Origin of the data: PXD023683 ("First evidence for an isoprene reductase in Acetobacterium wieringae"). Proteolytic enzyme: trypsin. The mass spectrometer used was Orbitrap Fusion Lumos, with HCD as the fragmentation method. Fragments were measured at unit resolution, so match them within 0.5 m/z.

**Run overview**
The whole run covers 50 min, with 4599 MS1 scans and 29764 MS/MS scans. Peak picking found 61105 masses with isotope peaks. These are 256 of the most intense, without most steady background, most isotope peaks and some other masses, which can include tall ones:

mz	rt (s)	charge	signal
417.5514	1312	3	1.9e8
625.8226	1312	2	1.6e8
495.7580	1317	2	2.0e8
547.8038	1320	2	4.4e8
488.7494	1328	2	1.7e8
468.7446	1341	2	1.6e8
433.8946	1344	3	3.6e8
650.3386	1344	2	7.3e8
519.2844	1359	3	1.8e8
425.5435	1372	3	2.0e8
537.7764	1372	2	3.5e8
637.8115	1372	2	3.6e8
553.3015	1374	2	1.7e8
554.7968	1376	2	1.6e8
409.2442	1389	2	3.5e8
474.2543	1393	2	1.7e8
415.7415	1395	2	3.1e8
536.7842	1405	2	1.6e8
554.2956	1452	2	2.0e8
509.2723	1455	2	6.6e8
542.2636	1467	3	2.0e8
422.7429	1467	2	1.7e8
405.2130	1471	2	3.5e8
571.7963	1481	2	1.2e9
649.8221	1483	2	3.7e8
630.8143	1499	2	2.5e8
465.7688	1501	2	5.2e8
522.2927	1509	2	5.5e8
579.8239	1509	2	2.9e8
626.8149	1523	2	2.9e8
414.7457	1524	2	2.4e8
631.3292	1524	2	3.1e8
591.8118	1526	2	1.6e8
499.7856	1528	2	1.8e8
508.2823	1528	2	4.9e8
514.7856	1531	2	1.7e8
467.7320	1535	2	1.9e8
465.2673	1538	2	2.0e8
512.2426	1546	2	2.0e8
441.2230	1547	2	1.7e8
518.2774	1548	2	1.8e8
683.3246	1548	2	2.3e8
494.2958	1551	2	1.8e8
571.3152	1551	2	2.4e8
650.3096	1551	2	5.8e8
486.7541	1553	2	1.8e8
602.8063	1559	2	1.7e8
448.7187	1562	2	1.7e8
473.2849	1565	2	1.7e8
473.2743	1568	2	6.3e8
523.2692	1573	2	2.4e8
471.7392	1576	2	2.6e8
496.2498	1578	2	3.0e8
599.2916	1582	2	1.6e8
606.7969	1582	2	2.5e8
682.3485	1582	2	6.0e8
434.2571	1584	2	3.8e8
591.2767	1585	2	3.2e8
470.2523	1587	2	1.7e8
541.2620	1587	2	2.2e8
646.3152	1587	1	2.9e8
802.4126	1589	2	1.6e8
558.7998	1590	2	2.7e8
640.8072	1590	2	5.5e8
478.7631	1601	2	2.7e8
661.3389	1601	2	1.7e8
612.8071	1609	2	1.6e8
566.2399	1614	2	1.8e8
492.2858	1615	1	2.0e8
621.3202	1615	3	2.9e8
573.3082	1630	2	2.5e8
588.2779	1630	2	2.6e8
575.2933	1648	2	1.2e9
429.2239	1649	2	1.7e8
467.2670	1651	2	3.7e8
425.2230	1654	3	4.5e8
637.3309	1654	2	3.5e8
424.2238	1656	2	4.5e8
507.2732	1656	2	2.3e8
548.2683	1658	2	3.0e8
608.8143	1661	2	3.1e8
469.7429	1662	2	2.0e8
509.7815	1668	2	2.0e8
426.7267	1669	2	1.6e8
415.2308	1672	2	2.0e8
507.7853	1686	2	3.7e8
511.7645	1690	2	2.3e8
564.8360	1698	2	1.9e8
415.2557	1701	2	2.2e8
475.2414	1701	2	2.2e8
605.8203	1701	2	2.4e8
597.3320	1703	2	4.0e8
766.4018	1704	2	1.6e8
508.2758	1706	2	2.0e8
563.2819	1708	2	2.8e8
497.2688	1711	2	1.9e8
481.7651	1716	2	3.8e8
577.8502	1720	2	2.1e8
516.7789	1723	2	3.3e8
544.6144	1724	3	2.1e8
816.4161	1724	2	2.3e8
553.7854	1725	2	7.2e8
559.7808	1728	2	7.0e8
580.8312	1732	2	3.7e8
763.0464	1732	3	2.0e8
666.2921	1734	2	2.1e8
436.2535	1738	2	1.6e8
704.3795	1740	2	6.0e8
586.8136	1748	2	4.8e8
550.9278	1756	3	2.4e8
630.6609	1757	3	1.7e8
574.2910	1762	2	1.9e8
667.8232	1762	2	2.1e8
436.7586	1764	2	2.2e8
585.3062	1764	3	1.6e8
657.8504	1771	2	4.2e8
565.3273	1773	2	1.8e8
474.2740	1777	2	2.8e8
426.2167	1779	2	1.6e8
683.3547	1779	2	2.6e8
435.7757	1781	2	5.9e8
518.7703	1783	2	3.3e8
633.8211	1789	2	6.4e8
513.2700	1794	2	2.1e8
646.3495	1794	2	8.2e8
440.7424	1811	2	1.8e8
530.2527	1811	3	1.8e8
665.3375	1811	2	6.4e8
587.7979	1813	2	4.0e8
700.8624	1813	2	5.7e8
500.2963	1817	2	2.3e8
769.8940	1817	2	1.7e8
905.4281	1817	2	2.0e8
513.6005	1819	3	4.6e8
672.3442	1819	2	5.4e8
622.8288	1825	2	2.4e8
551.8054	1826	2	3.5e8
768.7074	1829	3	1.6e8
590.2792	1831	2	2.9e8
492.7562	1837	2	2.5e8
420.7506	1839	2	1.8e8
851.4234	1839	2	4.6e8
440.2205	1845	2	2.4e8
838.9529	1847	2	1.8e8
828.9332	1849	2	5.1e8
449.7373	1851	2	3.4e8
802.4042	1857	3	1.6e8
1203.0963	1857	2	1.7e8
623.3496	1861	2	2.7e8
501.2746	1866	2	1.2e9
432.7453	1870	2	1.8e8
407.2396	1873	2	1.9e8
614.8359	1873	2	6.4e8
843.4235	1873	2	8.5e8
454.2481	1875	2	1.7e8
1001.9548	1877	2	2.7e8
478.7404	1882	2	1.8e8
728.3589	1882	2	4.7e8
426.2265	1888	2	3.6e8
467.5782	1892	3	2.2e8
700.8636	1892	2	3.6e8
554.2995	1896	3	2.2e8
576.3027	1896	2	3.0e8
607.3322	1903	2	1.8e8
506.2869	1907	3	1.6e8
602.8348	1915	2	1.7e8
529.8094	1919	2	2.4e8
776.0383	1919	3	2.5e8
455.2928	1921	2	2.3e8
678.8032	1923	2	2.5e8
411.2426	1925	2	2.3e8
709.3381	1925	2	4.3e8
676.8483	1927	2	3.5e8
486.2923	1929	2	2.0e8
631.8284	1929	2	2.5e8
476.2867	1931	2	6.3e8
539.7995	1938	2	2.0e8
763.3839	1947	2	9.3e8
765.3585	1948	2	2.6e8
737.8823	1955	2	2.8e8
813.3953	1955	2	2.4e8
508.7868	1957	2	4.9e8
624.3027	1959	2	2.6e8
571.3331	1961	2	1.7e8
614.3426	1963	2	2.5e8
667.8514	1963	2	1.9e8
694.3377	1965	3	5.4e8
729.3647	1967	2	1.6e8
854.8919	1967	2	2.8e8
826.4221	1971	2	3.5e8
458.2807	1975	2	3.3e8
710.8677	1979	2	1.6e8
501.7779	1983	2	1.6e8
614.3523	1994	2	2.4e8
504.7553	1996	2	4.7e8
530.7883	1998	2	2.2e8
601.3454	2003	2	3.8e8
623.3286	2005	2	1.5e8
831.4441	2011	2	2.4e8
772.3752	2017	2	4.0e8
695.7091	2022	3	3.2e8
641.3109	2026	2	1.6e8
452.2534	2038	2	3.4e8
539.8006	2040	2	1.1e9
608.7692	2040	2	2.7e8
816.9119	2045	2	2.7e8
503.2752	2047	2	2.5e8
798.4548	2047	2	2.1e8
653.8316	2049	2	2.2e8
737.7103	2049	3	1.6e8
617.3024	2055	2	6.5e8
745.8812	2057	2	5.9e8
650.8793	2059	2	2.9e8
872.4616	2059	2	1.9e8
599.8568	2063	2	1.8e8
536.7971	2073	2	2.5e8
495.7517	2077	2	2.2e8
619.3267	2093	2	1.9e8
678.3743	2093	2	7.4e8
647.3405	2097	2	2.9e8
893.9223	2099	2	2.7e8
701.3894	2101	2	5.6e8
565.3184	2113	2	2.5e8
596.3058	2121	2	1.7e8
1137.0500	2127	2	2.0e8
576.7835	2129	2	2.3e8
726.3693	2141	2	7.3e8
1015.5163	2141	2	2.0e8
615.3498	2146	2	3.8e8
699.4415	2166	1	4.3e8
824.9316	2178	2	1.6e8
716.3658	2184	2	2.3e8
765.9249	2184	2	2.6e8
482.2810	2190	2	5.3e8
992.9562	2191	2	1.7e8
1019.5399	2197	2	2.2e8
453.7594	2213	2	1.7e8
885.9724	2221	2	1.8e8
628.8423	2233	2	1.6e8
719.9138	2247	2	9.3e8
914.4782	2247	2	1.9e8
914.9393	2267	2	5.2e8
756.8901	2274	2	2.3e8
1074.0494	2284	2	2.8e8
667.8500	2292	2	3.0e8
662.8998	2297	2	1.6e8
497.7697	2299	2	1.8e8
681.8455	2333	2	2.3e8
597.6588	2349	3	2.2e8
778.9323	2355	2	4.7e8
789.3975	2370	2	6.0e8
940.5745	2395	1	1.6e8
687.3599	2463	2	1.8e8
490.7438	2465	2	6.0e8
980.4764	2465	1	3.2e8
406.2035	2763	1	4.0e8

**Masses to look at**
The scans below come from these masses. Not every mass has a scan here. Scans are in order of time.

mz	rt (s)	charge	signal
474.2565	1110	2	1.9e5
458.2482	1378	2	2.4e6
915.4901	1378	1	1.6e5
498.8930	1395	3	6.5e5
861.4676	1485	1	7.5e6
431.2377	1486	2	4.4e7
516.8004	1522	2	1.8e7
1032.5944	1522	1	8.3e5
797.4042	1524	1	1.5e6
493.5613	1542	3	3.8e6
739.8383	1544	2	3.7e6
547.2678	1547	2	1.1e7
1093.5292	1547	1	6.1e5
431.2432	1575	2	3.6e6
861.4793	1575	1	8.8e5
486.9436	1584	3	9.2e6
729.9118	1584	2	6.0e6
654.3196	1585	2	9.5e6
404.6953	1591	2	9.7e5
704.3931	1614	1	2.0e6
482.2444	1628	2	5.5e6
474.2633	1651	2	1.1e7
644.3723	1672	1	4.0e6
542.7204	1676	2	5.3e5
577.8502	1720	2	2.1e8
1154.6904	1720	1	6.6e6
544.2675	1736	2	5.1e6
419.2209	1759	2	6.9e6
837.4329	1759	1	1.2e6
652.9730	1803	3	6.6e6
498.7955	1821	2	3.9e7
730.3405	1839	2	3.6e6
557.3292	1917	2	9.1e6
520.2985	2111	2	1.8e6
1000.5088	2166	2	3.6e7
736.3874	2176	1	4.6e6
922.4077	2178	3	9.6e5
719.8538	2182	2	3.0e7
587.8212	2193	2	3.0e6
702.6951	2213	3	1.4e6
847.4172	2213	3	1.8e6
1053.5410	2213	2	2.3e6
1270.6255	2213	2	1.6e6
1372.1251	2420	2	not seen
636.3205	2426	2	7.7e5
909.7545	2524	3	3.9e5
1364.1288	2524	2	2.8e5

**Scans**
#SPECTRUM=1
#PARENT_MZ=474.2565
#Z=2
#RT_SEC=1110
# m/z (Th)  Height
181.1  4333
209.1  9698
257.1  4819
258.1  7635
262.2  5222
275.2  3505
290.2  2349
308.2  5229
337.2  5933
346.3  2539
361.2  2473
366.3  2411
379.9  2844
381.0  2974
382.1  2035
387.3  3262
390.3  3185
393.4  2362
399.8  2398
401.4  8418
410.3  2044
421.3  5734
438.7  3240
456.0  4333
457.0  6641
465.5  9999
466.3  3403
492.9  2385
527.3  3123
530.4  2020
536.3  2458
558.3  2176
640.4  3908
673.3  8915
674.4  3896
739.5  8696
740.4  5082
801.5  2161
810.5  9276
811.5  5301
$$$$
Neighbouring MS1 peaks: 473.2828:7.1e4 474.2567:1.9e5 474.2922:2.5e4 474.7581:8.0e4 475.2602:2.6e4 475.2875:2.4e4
Best candidate: HAVIHDQK (0.99)
Fragment matches: 465.5: parent-H2O^2; 209.1: b2; 810.5: y7; 673.3: b6; 739.5: y6; 401.4: b7^2; 421.3: b4; 811.5: y7+i; 308.2: b3; 740.4: y6+i; 181.1: a2; 640.4: y5; 674.4: b6+i; 275.2: y2; 390.3: y3; 527.3: y4; 361.2: y6-H2O^2; 290.2: b3-H2O; 558.3: b5; 801.5: b7; 530.4: a5

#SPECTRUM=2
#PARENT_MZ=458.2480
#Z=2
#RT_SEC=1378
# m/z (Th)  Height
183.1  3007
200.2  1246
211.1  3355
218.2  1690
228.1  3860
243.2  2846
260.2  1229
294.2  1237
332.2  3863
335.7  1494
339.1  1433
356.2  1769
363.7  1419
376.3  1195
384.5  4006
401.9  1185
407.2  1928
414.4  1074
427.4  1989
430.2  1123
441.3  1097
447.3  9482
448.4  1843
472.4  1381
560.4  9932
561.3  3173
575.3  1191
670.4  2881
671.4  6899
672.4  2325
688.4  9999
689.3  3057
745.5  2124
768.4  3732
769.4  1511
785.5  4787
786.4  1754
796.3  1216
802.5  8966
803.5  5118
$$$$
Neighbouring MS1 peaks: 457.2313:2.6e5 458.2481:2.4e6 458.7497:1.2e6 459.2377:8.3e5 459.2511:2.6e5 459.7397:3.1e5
Best candidate: LNQLDNAK (0.99)
Fragment matches: 688.4: y6; 560.4: y5; 447.3: y4; 802.5: y7; 803.5: y7+i; 332.2: y3; 228.1: b2; 211.1: b2-NH3; 561.3: y5+i; 689.3: y6+i; 670.4: y6-H2O or a6; 448.4: y4+i; 356.2: b3; 218.2: y2; 339.1: b3-NH3; 200.2: a2 or y2-H2O; 401.9: y7^2; 430.2: y4-NH3; 441.3: a4

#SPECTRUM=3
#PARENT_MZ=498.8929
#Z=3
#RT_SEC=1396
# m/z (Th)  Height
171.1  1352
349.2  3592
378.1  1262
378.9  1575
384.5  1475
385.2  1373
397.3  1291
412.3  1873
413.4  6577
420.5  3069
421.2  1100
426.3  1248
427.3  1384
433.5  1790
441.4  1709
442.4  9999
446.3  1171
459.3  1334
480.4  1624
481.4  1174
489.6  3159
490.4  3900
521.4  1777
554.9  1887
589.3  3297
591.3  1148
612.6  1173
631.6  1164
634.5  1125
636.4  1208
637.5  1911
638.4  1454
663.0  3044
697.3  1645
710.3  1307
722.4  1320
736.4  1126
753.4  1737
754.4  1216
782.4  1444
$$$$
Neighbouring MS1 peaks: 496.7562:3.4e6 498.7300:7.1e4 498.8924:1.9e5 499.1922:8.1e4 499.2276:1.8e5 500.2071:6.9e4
Best candidate: AVTDSDM[+15.9949]AVYHNR (0.80); or something else (0.20)
Fragment matches: 442.4: y11^3; 589.3: y4 or b6; 663.0: y11^2; 554.9: y9^2; 171.1: b2; 426.3: y3; 612.6: y10^2; 446.3: a5; 736.4: b7

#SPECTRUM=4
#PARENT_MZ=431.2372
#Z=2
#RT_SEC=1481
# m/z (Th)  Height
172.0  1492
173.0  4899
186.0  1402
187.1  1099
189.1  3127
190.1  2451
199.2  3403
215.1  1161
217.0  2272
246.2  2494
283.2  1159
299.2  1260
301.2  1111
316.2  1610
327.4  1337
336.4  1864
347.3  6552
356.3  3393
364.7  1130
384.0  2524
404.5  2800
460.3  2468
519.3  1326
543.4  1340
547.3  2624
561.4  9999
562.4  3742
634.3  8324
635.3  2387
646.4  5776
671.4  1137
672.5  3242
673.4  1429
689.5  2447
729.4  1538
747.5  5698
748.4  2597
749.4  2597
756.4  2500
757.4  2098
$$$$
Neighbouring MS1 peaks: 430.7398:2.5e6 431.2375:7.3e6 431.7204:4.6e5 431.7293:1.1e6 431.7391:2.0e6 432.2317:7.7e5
Best candidate: DGQTLTVK (0.99)
Fragment matches: 561.4: y5; 347.3: y3; 173.0: b2; 562.4: y5+i; 246.2: y2; 460.3: y4; 689.5: y6; 729.4: y7-NH3; 283.2: b3-H2O; 671.4: y6-H2O; 301.2: b3

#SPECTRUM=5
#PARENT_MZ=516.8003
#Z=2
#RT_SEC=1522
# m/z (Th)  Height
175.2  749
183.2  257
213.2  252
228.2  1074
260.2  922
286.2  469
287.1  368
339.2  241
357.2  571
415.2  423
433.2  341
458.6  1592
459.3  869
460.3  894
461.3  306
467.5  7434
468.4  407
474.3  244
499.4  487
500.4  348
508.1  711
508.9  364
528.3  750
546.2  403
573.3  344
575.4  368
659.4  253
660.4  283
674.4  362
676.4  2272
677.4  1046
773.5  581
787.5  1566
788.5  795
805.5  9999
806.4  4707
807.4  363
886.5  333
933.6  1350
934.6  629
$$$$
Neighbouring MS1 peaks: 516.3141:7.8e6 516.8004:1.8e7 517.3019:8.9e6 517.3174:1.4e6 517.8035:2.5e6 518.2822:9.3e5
Best candidate: VKETDSILK (0.99)
Fragment matches: 805.5: y7; 467.5: y8^2; 806.4: y7+i; 676.4: y6; 787.5: y7-H2O; 933.6: y8; 228.2: b2; 677.4: y6+i; 260.2: y2; 460.3: y4; 934.6: y8+i; 773.5: b7; 357.2: b3; 575.4: y5; 573.3: b5; 886.5: b8; 461.3: y4+i; 660.4: b6; 659.4: y6-NH3; 339.2: b3-H2O

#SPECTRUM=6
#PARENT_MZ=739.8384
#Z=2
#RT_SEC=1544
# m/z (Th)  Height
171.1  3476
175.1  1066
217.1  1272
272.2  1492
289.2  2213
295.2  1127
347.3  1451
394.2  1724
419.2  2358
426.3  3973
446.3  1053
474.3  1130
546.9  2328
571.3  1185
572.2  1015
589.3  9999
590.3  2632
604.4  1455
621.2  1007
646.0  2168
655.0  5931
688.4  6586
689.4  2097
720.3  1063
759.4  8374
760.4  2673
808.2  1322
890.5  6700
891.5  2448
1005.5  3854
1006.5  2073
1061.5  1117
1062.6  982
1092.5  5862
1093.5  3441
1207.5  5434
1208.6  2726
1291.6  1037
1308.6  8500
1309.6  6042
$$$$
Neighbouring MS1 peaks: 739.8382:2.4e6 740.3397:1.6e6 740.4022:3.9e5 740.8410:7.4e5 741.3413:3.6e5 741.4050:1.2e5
Best candidate: AVTDSDMAVYHNR (0.99)
Fragment matches: 589.3: y4 or b6; 1308.6: y11; 759.4: y6; 890.5: y7; 688.4: y5; 1309.6: y11+i; 655.0: y11^2; 1092.5: y9; 1207.5: y10; 426.3: y3; 1005.5: y8; 171.1: b2; 1093.5: y9+i; 1208.6: y10+i; 760.4: y6+i; 891.5: y7+i; 546.9: y9^2; 289.2: y2; 646.0: y11-H2O^2; 689.4: y5+i; 1006.5: y8+i; 272.2: b3; 604.4: y10^2; 571.3: b6-H2O or y4-H2O; 474.3: b5; 175.1: y1; 720.3: b7; 1291.6: y11-NH3

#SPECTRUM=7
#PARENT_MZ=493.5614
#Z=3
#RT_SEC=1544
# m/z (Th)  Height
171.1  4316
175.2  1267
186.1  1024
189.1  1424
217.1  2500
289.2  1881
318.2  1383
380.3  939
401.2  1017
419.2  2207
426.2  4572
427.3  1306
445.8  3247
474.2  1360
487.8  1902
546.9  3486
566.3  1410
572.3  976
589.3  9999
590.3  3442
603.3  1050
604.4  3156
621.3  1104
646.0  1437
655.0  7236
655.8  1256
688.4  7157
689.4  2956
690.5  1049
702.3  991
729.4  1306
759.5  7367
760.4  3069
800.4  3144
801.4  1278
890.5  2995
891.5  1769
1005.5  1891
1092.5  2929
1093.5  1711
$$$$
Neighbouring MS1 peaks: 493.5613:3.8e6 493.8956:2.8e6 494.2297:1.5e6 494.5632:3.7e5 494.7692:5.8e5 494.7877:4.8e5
Same neutral mass as scan 6, at another charge and at about the same time. Shared peaks include scan 6's y3, y5, y6, y8, y9, y9^2, y10^2 and y11^2.
Best candidate: AVTDSDMAVYHNR (0.99)
Fragment matches: 589.3: y4 or b6; 759.5: y6; 655.0: y11^2; 688.4: y5; 426.2: y3; 171.1: b2; 546.9: y9^2; 445.8: y7^2 or b9^2; 604.4: y10^2; 760.4: y6+i; 890.5: y7 or b9; 689.4: y5+i; 1092.5: y9; 487.8: parent-H2O^3; 1005.5: y8; 289.2: y2; 1093.5: y9+i; 646.0: y11-H2O^2; 474.2: b5; 427.3: y3+i; 175.2: y1; 702.3: b7-H2O; 572.3: y4-NH3; 380.3: y6^2

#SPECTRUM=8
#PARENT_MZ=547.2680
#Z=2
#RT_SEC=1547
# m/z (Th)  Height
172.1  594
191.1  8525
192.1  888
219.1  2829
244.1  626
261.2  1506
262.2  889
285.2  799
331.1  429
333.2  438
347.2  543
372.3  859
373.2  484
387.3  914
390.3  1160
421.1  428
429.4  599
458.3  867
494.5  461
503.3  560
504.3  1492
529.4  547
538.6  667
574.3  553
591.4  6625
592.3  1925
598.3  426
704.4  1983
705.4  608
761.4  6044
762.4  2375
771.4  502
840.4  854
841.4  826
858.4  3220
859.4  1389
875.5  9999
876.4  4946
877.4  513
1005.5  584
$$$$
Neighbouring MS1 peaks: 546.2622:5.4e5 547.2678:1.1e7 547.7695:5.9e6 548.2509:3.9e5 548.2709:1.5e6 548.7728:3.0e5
Best candidate: AFNGLSNENK (0.99)
Fragment matches: 875.5: y8; 191.1: a2; 591.4: y5; 761.4: y7; 876.4: y8+i; 858.4: y8-NH3; 219.1: b2; 762.4: y7+i; 704.4: y6 or b7; 592.3: y5+i; 261.2: y2; 504.3: y4; 859.4: y8-NH3+i; 390.3: y3 or b4; 372.3: b4-H2O or y3-H2O; 244.1: y2-NH3; 429.4: y8-H2O^2; 1005.5: y9-NH3; 503.3: b5; 574.3: y5-NH3; 333.2: b3

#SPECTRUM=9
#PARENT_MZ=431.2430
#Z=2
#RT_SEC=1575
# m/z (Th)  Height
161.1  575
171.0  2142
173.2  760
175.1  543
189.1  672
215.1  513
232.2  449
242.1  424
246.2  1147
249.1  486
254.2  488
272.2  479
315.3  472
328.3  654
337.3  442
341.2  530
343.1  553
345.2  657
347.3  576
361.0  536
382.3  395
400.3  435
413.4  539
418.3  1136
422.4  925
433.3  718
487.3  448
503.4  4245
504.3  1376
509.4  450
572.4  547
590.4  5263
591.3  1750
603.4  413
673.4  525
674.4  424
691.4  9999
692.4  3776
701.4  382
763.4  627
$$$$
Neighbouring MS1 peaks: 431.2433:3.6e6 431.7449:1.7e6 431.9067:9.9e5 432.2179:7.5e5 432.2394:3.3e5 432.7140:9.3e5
Best candidate: GITSASLGR (0.99)
Fragment matches: 691.4: y7; 590.4: y6; 503.4: y5; 692.4: y7+i; 171.0: b2; 591.3: y6+i; 504.3: y5+i; 422.4: parent-H2O^2; 345.2: y3; 328.3: y3-NH3; 572.4: y6-H2O; 175.1: y1; 341.2: b4-H2O; 673.4: y7-H2O; 215.1: y2-NH3; 254.2: b3-H2O; 272.2: b3; 232.2: y2

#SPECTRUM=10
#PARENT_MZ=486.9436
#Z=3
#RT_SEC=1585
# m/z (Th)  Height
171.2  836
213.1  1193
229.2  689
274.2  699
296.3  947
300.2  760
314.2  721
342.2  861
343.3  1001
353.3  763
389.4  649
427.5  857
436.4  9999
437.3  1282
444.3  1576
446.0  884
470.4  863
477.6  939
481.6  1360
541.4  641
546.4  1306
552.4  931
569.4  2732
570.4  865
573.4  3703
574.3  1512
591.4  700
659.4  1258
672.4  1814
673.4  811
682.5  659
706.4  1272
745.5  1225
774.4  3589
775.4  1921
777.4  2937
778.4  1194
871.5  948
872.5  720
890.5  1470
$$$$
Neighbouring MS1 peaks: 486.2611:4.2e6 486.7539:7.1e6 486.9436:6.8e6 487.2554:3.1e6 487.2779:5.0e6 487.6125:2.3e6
Best candidate: KVELVIADNKSDK (0.99)
Fragment matches: 573.4: y5-H2O; 777.4: y7; 569.4: b5; 890.5: y8; 706.4: y6; 778.4: y7+i; 296.3: y5^2; 446.0: y8^2; 570.4: b5+i; 470.4: b4; 591.4: y5; 682.5: b6; 389.4: y7^2; 541.4: a5

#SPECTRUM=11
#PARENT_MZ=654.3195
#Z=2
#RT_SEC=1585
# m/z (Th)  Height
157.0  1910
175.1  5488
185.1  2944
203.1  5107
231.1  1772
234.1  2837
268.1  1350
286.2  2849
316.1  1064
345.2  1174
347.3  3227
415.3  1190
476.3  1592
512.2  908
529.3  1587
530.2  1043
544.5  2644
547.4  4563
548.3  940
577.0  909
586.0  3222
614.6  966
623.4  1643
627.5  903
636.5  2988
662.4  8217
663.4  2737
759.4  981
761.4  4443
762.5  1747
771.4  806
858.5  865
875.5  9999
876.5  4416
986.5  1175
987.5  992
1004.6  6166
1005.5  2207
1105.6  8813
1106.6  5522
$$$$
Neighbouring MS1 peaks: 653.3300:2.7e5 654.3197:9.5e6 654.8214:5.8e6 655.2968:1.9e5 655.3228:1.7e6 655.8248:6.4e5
Best candidate: TTTENVDAELSK (0.99)
Fragment matches: 875.5: y8; 1105.6: y10; 662.4: y6; 1004.6: y9; 1106.6: y10+i; 175.1: a2; 203.1: b2; 547.4: y5; 761.4: y7; 876.5: y8+i; 347.3: y3; 185.1: b2-H2O; 286.2: b3-H2O; 234.1: y2; 663.4: y6+i; 544.5: y10-H2O^2; 1005.5: y9+i; 762.5: y7+i; 476.3: y4; 529.3: b5-H2O or y5-H2O; 415.3: b4-H2O; 986.5: y9-H2O; 548.3: y5+i; 858.5: y8-NH3

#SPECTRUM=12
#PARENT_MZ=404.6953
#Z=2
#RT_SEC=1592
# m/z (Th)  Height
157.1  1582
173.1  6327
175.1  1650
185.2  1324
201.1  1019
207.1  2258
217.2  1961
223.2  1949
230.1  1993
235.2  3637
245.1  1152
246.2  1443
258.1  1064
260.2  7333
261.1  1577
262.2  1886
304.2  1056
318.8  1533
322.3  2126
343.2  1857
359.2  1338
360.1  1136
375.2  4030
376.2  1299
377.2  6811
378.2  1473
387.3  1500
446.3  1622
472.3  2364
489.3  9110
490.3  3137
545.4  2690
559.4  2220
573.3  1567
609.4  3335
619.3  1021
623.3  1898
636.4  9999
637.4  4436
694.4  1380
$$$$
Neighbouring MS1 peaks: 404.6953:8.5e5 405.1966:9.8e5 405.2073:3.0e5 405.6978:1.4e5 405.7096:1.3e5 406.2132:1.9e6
Best candidate: GDFNDLK (0.85); or something else (0.15)
Fragment matches: 636.4: y5; 489.3: y4; 260.2: y2; 173.1: b2; 637.4: y5+i; 375.2: y3; 490.3: y4+i; 472.3: y4-NH3; 318.8: y5^2; 245.1: y4^2; 619.3: y5-NH3

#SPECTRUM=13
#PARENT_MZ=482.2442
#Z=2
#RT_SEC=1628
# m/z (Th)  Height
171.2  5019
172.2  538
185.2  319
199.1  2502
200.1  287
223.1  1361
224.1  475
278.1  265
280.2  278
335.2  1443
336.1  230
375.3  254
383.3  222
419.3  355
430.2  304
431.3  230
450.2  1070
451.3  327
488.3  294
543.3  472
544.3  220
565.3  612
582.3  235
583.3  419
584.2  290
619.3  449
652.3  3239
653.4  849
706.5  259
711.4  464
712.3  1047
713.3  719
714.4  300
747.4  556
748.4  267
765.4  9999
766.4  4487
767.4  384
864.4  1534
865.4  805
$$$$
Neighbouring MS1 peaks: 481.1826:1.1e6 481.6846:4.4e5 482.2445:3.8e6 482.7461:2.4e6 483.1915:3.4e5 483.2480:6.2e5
Best candidate: VVLSDDGMK (0.99)
Fragment matches: 765.4: y7; 171.2: a2; 766.4: y7+i; 652.3: y6; 199.1: b2; 864.4: y8; 335.2: y3; 450.2: y4; 653.4: y6+i; 865.4: y8+i; 565.3: y5; 747.4: y7-H2O; 451.3: y4+i; 278.1: y2; 383.3: y7^2

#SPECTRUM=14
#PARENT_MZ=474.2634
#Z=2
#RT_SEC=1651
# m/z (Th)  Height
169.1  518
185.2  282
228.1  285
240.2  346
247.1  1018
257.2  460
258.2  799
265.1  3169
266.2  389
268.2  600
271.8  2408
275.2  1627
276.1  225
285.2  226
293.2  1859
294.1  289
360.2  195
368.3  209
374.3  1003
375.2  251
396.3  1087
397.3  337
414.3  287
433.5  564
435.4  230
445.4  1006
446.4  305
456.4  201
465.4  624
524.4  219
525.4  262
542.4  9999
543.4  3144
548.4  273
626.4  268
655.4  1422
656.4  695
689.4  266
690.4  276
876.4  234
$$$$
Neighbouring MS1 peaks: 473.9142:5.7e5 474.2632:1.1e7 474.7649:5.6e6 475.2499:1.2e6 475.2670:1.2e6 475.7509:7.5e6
Best candidate: EYIPAVQK (0.99)
Fragment matches: 542.4: y5; 265.1: a2; 543.4: y5+i; 271.8: y5^2; 293.2: b2; 275.2: y2 or b2-H2O; 655.4: y6; 445.4: y4; 374.3: y3; 258.2: y2-NH3; 656.4: y6+i; 465.4: parent-H2O^2; 257.2: y2-H2O; 446.4: y4+i; 525.4: y5-NH3; 375.2: y3+i

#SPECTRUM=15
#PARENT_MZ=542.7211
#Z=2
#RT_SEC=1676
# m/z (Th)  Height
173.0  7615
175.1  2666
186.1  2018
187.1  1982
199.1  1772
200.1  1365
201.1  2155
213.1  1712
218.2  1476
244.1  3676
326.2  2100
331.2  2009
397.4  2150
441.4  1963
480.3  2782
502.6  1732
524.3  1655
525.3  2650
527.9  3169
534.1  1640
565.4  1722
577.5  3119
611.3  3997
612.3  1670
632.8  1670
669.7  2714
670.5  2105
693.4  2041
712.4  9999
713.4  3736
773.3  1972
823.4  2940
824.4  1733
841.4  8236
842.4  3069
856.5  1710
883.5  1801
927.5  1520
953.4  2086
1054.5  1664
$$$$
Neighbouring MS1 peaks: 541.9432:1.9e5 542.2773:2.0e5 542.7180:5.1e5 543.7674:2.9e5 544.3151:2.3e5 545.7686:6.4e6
Best candidate: no reliable match

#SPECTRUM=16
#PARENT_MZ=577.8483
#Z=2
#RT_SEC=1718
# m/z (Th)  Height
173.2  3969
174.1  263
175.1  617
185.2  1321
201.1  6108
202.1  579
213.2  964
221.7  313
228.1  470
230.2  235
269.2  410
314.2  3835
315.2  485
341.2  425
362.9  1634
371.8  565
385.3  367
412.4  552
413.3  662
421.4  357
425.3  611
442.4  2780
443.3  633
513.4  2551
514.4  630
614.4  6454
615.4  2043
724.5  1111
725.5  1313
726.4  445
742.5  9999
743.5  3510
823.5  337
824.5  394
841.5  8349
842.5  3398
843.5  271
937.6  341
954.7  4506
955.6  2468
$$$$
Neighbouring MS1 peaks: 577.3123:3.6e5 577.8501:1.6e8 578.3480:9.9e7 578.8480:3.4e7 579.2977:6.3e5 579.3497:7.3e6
Best candidate: TVIVQTAPAVR (0.99)
Fragment matches: 742.5: y7; 841.5: y8; 614.4: y6; 201.1: b2; 954.7: y9; 173.2: a2; 314.2: b3; 743.5: y7+i; 842.5: y8+i; 442.4: y4; 513.4: y5; 955.6: y9+i; 615.4: y6+i; 362.9: y7-H2O^2; 725.5: y7-NH3; 724.5: y7-H2O; 413.3: b4; 443.3: y4+i; 514.4: y5+i; 175.1: y1; 425.3: y4-NH3; 371.8: y7^2; 726.4: y7-NH3+i; 824.5: y8-NH3; 385.3: a4; 421.4: y8^2; 937.6: y9-NH3; 823.5: y8-H2O

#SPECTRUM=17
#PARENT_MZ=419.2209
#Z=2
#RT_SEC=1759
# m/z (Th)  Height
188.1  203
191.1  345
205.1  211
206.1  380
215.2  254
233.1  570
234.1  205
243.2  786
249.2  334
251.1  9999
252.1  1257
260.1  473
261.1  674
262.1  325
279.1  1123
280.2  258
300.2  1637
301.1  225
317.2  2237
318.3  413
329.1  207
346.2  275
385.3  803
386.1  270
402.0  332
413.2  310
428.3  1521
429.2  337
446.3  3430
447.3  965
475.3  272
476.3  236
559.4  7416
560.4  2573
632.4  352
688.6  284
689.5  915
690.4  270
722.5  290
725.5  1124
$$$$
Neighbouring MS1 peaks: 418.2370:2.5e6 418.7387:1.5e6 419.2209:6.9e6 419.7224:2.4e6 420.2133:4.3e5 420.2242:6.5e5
Best candidate: DYIEGIK (0.90)
Fragment matches: 251.1: a2; 559.4: y5; 446.3: y4; 560.4: y5+i; 317.2: y3; 300.2: y3-NH3; 428.3: y4-H2O; 279.1: b2; 447.3: y4+i; 243.2: y2-NH3; 261.1: b2-H2O; 260.1: y2; 722.5: y6

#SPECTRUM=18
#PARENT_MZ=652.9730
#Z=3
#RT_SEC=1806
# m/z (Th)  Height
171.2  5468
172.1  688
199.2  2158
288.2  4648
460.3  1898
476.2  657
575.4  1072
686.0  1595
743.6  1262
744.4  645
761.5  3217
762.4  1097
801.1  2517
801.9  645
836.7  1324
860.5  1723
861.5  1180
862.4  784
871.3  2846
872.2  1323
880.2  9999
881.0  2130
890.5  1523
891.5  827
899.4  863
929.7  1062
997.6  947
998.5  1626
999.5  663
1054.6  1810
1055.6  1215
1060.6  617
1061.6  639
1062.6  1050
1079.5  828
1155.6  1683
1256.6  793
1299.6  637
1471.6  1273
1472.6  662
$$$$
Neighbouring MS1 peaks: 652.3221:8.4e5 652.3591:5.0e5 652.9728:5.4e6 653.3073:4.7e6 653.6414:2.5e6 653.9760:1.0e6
Best candidate: VVSADDNTTGHVWDGDLR (0.99)
Fragment matches: 880.2: y16^2; 171.2: a2; 288.2: y2; 761.5: y6; 801.1: y14^2; 199.2: b2; 460.3: y4; 1054.6: y9; 860.5: y7; 1155.6: y10; 686.0: y12^2; 836.7: y15^2; 743.6: y13^2; 1055.6: y9+i; 861.5: y7+i; 762.4: y6+i; 575.4: y5; 929.7: y17^2; 997.6: y8; 1079.5: b11-H2O; 1256.6: y11

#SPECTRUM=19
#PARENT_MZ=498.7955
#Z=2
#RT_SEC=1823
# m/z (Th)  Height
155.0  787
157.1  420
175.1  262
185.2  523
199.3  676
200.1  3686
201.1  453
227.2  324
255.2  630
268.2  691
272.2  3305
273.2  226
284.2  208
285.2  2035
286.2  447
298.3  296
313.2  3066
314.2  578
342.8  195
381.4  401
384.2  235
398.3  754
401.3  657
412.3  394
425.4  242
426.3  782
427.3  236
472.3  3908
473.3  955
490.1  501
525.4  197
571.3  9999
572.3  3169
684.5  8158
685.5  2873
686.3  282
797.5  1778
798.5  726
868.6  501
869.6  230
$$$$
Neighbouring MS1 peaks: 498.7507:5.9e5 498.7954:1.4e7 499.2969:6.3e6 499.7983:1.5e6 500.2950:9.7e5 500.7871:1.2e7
Best candidate: GAALIVAEPR (0.99)
Fragment matches: 571.3: y5; 684.5: y6; 472.3: y4; 200.1: b3; 272.2: y2; 572.3: y5+i; 313.2: b4; 685.5: y6+i; 285.2: a4; 797.5: y7; 473.3: y4+i; 426.3: b5; 398.3: a5; 798.5: y7+i; 401.3: y3; 255.2: y2-NH3; 868.6: y8; 157.1: y1-H2O; 175.1: y1; 427.3: b5+i; 384.2: y3-NH3; 869.6: y8+i; 525.4: b6

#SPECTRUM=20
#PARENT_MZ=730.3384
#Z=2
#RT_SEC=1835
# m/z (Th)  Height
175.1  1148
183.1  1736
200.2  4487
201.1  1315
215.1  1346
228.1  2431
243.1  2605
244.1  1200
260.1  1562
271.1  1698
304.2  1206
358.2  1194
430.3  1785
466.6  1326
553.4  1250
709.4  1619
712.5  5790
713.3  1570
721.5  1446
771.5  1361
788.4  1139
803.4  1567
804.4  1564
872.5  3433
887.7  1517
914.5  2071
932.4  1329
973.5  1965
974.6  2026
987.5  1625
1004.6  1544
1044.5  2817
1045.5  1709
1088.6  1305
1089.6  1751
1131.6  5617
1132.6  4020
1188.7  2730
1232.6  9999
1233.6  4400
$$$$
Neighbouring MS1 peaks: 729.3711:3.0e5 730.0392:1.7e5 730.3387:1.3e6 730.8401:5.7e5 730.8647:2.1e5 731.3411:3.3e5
Best candidate: NLTSGDYYIEER (0.99)
Fragment matches: 1232.6: y10; 1131.6: y9; 200.2: a2; 1233.6: y10+i; 1132.6: y9+i; 872.5: y6; 1044.5: y8; 228.1: b2; 914.5: b8; 1045.5: y8+i; 987.5: y7; 709.4: y5; 721.5: parent-H2O^2; 304.2: y2; 175.1: y1

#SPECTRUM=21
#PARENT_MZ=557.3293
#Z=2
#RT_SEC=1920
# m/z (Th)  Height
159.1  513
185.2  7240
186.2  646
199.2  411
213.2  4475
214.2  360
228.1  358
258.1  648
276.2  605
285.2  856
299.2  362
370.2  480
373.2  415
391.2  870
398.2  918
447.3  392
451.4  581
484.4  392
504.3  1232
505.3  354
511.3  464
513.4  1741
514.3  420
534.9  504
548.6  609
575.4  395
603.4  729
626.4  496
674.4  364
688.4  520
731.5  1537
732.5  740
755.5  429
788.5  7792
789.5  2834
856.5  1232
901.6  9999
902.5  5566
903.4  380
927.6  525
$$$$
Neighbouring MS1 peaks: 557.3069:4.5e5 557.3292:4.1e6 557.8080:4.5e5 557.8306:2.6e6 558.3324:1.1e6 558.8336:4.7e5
Best candidate: VIIGGAVIDEK (0.99)
Fragment matches: 901.6: y9; 788.5: y8; 185.2: a2; 902.5: y9+i; 213.2: b2; 789.5: y8+i; 731.5: y7; 504.3: y4; 391.2: y3; 732.5: y7+i; 603.4: y5; 258.1: y2-H2O; 276.2: y2; 451.4: y9^2; 511.3: b6; 373.2: y3-H2O; 674.4: y6; 505.3: y4+i

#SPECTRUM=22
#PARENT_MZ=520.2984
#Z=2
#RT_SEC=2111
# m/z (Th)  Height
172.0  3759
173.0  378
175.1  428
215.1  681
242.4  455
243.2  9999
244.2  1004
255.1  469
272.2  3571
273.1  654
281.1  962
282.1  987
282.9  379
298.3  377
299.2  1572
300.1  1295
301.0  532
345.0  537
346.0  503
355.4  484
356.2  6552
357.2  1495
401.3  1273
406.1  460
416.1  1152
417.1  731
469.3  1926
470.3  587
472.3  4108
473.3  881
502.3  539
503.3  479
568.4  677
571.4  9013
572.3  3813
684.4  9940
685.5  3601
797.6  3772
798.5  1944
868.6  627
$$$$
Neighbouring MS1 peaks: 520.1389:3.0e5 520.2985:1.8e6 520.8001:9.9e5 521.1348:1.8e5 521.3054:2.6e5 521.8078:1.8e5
Relative to scan 19, the neutral mass is about 43.01 Da heavier. The peaks in common include that scan's y1, y2, y3, y4, y5, y6, y7 and y8. Shifted by that mass: scan 19's b3 to 243.2, b4 to 356.2, b5 to 469.3, b6 to 568.4.
Best candidate: [+43.0058]-GAALIVAEPR (0.85); or something else (0.15)
Fragment matches: 243.2: b3; 684.4: y6; 571.4: y5; 356.2: b4; 472.3: y4; 572.3: y5+i; 797.6: y7; 172.0: b2; 685.5: y6+i; 272.2: y2; 798.5: y7+i; 469.3: b5; 357.2: b4+i; 401.3: y3; 473.3: y4+i; 215.1: a3; 568.4: b6; 868.6: y8; 255.1: y2-NH3; 175.1: y1

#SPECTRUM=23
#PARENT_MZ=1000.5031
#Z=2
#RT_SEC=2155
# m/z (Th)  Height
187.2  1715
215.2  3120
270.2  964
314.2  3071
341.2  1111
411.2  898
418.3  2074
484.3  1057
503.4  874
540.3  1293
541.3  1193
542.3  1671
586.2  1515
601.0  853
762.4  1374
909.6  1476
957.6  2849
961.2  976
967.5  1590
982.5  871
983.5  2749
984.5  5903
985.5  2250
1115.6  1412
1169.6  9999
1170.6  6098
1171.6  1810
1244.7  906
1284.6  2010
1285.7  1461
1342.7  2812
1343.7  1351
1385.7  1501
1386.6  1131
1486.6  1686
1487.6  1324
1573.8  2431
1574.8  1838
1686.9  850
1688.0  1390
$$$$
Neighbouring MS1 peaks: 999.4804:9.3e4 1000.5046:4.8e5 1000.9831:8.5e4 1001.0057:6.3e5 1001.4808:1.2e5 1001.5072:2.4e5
Best candidate: TLVLSTTDPYFTQDGVSR (0.99)
Fragment matches: 1169.6: y10; 1170.6: y10+i; 215.2: b2; 314.2: b3; 1573.8: y14; 418.3: y4; 1284.6: y11; 1574.8: y14+i; 187.2: a2; 1486.6: y13; 1385.7: y12; 909.6: y8; 1285.7: y11+i; 762.4: y7; 1487.6: y13+i; 1386.6: y12+i; 1686.9: y15

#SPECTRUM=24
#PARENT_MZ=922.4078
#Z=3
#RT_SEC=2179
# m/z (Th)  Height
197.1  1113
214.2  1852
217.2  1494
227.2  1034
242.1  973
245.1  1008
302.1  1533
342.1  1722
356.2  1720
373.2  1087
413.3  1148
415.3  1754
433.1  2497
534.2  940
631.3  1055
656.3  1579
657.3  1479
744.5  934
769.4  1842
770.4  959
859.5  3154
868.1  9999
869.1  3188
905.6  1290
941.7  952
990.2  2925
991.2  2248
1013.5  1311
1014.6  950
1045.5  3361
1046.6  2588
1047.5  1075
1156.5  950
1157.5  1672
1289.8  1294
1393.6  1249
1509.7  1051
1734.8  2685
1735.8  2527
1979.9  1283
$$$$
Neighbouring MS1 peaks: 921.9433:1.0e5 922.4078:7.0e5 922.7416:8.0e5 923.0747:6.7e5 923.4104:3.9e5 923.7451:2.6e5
Best candidate: QLMGEDIPFPEDGYQGEDITDHMK (0.99)
Fragment matches: 868.1: y15^2; 1045.5: y9; 859.5: y7; 990.2: y17^2; 1734.8: y15; 1735.8: y15+i; 214.2: a2; 769.4: b7-H2O; 415.3: y3; 356.2: b3-NH3; 656.3: b6-H2O; 1013.5: b9-H2O; 1393.6: y12; 413.3: b4-NH3; 373.2: b3; 631.3: y5; 242.1: b2; 770.4: b7-H2O+i; 941.7: y16^2; 1014.6: b9-H2O+i; 1156.5: y10-NH3; 744.5: y6

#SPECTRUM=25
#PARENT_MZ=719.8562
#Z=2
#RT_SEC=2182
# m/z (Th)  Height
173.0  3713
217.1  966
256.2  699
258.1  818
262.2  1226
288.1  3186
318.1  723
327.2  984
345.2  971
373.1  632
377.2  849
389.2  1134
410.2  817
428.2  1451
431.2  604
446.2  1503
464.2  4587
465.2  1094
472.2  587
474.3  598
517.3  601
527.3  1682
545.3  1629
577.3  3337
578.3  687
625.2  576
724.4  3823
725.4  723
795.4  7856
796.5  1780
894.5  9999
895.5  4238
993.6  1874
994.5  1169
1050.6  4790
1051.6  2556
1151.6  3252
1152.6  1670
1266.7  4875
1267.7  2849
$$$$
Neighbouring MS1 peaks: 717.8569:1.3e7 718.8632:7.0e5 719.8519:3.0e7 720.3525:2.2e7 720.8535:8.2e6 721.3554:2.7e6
Best candidate: TADTGVTAFLN[+0.9840]EAK (0.75); or something else (0.25)
Fragment matches: 894.5: y8; 1266.7: y12; 1050.6: y10; 895.5: y8+i; 173.0: b2; 1151.6: y11; 288.1: b3; 1267.7: y12+i; 1051.6: y10+i; 993.6: y9; 527.3: b6-H2O; 1152.6: y11+i; 545.3: b6; 446.2: b5; 428.2: b5-H2O; 994.5: y9+i; 389.2: b4; 517.3: a6

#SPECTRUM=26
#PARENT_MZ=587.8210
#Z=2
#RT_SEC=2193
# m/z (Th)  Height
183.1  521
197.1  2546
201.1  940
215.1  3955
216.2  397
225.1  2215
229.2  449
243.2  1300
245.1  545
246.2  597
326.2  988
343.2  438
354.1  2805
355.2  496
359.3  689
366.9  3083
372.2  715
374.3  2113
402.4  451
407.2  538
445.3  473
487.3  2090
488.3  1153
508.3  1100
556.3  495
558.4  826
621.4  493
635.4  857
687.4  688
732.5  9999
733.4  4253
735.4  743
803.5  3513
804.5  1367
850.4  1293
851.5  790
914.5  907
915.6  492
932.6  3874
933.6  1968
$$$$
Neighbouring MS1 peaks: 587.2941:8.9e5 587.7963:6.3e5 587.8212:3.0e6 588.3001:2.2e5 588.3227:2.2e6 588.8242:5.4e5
Best candidate: ELEAPFEIVK (0.99)
Fragment matches: 732.5: y6; 733.4: y6+i; 215.1: a2; 932.6: y8; 803.5: y7; 366.9: y6^2; 354.1: b3-H2O; 225.1: b2-H2O; 933.6: y8+i; 804.5: y7+i; 243.2: b2; 488.3: y4; 914.5: y8-H2O; 635.4: y5; 372.2: b3; 359.3: y3; 687.4: b6; 246.2: y2; 402.4: y7^2; 229.2: y2-NH3

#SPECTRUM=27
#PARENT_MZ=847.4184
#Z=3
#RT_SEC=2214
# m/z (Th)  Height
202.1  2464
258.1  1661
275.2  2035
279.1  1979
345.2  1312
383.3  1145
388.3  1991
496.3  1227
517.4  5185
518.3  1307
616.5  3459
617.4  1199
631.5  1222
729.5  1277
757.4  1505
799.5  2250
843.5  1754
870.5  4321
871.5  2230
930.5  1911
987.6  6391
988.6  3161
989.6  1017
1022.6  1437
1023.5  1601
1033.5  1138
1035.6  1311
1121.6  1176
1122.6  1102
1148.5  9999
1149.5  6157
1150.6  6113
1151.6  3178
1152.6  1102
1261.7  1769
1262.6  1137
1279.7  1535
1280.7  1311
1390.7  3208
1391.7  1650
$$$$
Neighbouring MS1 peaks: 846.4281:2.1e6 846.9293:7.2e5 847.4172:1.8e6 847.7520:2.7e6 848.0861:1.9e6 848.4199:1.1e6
Best candidate: LPGEVSSEAYDLEYGSNIVEIQK (0.99)
Fragment matches: 1148.5: b11; 987.6: y9; 1149.5: b11+i; 1150.6: y10; 517.4: y4; 870.5: b9; 616.5: y5; 1390.7: b13; 1151.6: y10+i; 988.6: y9+i; 799.5: b8; 275.2: y2; 388.3: y3; 930.5: y8; 1261.7: b12 or y11-H2O; 843.5: y7; 258.1: y2-NH3; 1391.7: b13+i; 1279.7: y11; 1280.7: y11+i; 518.3: y4+i; 729.5: y6; 496.3: b5; 631.5: b12^2 or y11-H2O^2; 617.4: y5+i; 1033.5: b10

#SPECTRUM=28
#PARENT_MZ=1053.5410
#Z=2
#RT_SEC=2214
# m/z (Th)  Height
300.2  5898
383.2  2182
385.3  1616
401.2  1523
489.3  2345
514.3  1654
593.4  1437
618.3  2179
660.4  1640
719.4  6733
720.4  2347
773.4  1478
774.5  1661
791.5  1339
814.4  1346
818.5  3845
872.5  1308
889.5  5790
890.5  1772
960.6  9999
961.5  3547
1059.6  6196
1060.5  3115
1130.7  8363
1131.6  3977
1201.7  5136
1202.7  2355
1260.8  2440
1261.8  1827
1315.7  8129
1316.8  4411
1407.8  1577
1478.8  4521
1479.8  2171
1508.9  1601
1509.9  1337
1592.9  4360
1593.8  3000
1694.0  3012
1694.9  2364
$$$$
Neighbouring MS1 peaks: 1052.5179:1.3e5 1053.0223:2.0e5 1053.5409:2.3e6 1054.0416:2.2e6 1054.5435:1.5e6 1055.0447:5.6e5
Best candidate: LADLTNYNAAVAAVTEDQVK (0.99)
Fragment matches: 960.6: y9; 1130.7: y11; 1315.7: y13; 719.4: y6; 1059.6: y10; 300.2: b3; 889.5: y8; 1201.7: y12; 1478.8: y14; 1316.8: y13+i; 1592.9: y15; 1131.6: y11+i; 818.5: y7; 961.5: y9+i; 1060.5: y10+i; 1694.0: y16; 1593.8: y15+i; 1260.8: a13; 1694.9: y16+i; 1202.7: y12+i; 720.4: y6+i; 489.3: y4; 618.3: y5; 1479.8: y14+i; 890.5: y8+i; 774.5: b7-NH3; 514.3: b5; 385.3: a4; 773.4: b7-H2O; 791.5: b7; 872.5: y8-NH3

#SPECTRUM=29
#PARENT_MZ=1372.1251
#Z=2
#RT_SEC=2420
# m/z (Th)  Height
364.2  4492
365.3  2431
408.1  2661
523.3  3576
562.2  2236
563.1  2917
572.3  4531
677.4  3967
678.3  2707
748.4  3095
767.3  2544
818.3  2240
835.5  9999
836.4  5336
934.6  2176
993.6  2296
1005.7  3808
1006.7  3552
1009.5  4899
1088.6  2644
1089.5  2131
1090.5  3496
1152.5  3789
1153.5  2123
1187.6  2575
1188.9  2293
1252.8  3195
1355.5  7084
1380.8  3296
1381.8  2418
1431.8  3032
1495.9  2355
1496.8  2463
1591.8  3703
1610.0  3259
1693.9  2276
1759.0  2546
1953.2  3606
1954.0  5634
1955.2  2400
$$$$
Best candidate: TFDFSEPYFDSGVVM[+15.9949]AVSASNDTIK (0.90)
Fragment matches: 835.5: y8; 836.4: y8+i; 364.2: b3; 677.4: y6; 1005.7: y10; 1152.5: y11; 1591.8: b14; 1610.0: y16; 748.4: y7; 934.6: y9; 1153.5: y11+i

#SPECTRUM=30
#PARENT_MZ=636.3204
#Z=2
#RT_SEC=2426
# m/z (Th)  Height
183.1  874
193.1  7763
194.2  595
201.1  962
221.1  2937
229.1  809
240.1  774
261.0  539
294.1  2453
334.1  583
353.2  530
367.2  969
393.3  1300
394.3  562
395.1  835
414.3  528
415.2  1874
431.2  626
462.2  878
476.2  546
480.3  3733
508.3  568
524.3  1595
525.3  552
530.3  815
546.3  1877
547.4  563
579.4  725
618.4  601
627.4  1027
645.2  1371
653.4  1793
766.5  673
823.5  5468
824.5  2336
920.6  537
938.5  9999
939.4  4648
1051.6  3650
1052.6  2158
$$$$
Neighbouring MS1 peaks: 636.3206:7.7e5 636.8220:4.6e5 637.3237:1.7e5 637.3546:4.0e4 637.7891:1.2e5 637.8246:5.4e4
Best candidate: GYIDGLEMVFK (0.99)
Fragment matches: 938.5: y8; 193.1: a2; 823.5: y7; 939.4: y8+i; 1051.6: y9; 221.1: b2; 294.1: y2; 824.5: y7+i; 1052.6: y9+i; 653.4: y5; 524.3: y4; 393.3: y3; 627.4: parent-H2O^2; 766.5: y6; 431.2: b4-H2O; 334.1: b3; 525.3: y4+i; 920.6: y8-H2O

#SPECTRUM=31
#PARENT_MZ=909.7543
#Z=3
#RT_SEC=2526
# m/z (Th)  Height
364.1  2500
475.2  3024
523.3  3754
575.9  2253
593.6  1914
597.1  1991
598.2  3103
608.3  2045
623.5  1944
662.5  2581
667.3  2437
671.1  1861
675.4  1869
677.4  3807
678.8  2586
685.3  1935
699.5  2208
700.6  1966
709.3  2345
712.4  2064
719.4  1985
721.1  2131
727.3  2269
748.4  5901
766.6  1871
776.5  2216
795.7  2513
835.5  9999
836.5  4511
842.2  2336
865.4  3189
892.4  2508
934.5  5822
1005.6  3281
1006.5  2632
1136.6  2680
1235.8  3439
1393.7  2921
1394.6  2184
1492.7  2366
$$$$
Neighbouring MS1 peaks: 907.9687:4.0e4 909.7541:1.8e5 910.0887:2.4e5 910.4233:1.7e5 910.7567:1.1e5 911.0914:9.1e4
Relative to scan 29, the neutral mass is about 15.99 Da lighter. Recurring here: scan 29's y6, y7, y8, y9 and y10. Moved by the same mass: scan 29's y11 to 1136.6.
Best candidate: TFDFSEPYFDSGVVMAVSASNDTIK (0.90)
Fragment matches: 835.5: y8; 748.4: y7; 934.5: y9; 836.5: y8+i; 677.4: y6; 1235.8: y12; 1005.6: y10; 598.2: b5; 1393.7: b12; 1136.6: y11; 1006.5: y10+i; 364.1: b3 or b6^2; 1492.7: b13; 709.3: b6-H2O; 727.3: b6; 1394.6: b12+i

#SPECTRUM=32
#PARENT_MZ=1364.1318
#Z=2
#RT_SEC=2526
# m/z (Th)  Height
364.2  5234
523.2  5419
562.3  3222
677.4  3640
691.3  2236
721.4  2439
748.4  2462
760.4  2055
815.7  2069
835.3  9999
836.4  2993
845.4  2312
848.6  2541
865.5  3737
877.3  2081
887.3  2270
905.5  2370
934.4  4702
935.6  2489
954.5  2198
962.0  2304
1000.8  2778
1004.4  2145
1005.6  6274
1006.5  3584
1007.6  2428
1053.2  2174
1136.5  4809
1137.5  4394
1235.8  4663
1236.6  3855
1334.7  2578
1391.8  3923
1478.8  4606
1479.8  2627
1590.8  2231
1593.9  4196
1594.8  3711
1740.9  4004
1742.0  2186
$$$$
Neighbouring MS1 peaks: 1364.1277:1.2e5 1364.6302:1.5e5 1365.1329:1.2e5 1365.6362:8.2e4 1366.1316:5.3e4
Same neutral mass as scan 31, at another charge and at about the same time. Shared peaks include that scan's y6, y7, y8, y9, y10, y11 and y12.
Best candidate: TFDFSEPYFDSGVVMAVSASNDTIK (0.99)
Fragment matches: 835.3: y8; 1005.6: y10; 364.2: b3; 1136.5: y11; 934.4: y9; 1235.8: y12; 1478.8: y15; 1593.9: y16; 1740.9: y17; 1391.8: y14; 1236.6: y12+i; 1594.8: y16+i; 677.4: y6; 1006.5: y10+i; 836.4: y8+i; 1479.8: y15+i; 1334.7: y13; 748.4: y7; 1742.0: y17+i

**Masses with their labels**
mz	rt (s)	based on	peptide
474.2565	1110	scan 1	HAVIHDQK
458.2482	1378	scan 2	LNQLDNAK
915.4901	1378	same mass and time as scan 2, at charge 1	LNQLDNAK
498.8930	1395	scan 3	AVTDSDM[+15.9949]AVYHNR (uncertain)
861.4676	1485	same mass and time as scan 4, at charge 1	DGQTLTVK
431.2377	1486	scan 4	DGQTLTVK
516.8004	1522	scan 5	VKETDSILK
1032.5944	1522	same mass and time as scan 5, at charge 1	VKETDSILK
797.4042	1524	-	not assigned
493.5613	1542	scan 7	AVTDSDMAVYHNR
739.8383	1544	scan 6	AVTDSDMAVYHNR
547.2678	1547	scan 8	AFNGLSNENK
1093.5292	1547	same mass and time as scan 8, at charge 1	AFNGLSNENK
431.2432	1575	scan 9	GITSASLGR
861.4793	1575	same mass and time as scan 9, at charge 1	GITSASLGR
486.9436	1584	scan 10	KVELVIADNKSDK
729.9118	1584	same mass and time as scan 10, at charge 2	KVELVIADNKSDK
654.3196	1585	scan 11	TTTENVDAELSK
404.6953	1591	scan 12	GDFNDLK
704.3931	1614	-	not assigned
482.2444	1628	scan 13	VVLSDDGMK
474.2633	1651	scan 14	EYIPAVQK
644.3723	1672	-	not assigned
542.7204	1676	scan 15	not assigned
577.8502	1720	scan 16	TVIVQTAPAVR
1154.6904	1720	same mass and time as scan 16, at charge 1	TVIVQTAPAVR
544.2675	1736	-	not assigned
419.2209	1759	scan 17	DYIEGIK
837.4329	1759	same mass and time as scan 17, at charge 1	DYIEGIK
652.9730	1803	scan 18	VVSADDNTTGHVWDGDLR
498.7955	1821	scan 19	GAALIVAEPR
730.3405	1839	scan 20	NLTSGDYYIEER
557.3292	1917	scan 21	VIIGGAVIDEK
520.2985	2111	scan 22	[+43.0058]-GAALIVAEPR
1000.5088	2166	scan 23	TLVLSTTDPYFTQDGVSR
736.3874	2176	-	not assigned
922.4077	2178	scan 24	QLMGEDIPFPEDGYQGEDITDHMK
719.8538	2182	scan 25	TADTGVTAFLN[+0.9840]EAK (uncertain)
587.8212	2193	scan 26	ELEAPFEIVK
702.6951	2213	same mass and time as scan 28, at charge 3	LADLTNYNAAVAAVTEDQVK
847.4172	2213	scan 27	LPGEVSSEAYDLEYGSNIVEIQK
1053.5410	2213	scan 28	LADLTNYNAAVAAVTEDQVK
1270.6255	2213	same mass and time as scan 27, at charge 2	LPGEVSSEAYDLEYGSNIVEIQK
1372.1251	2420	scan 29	TFDFSEPYFDSGVVM[+15.9949]AVSASNDTIK
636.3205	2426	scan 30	GYIDGLEMVFK
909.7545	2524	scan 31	TFDFSEPYFDSGVVMAVSASNDTIK
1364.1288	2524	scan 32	TFDFSEPYFDSGVVMAVSASNDTIK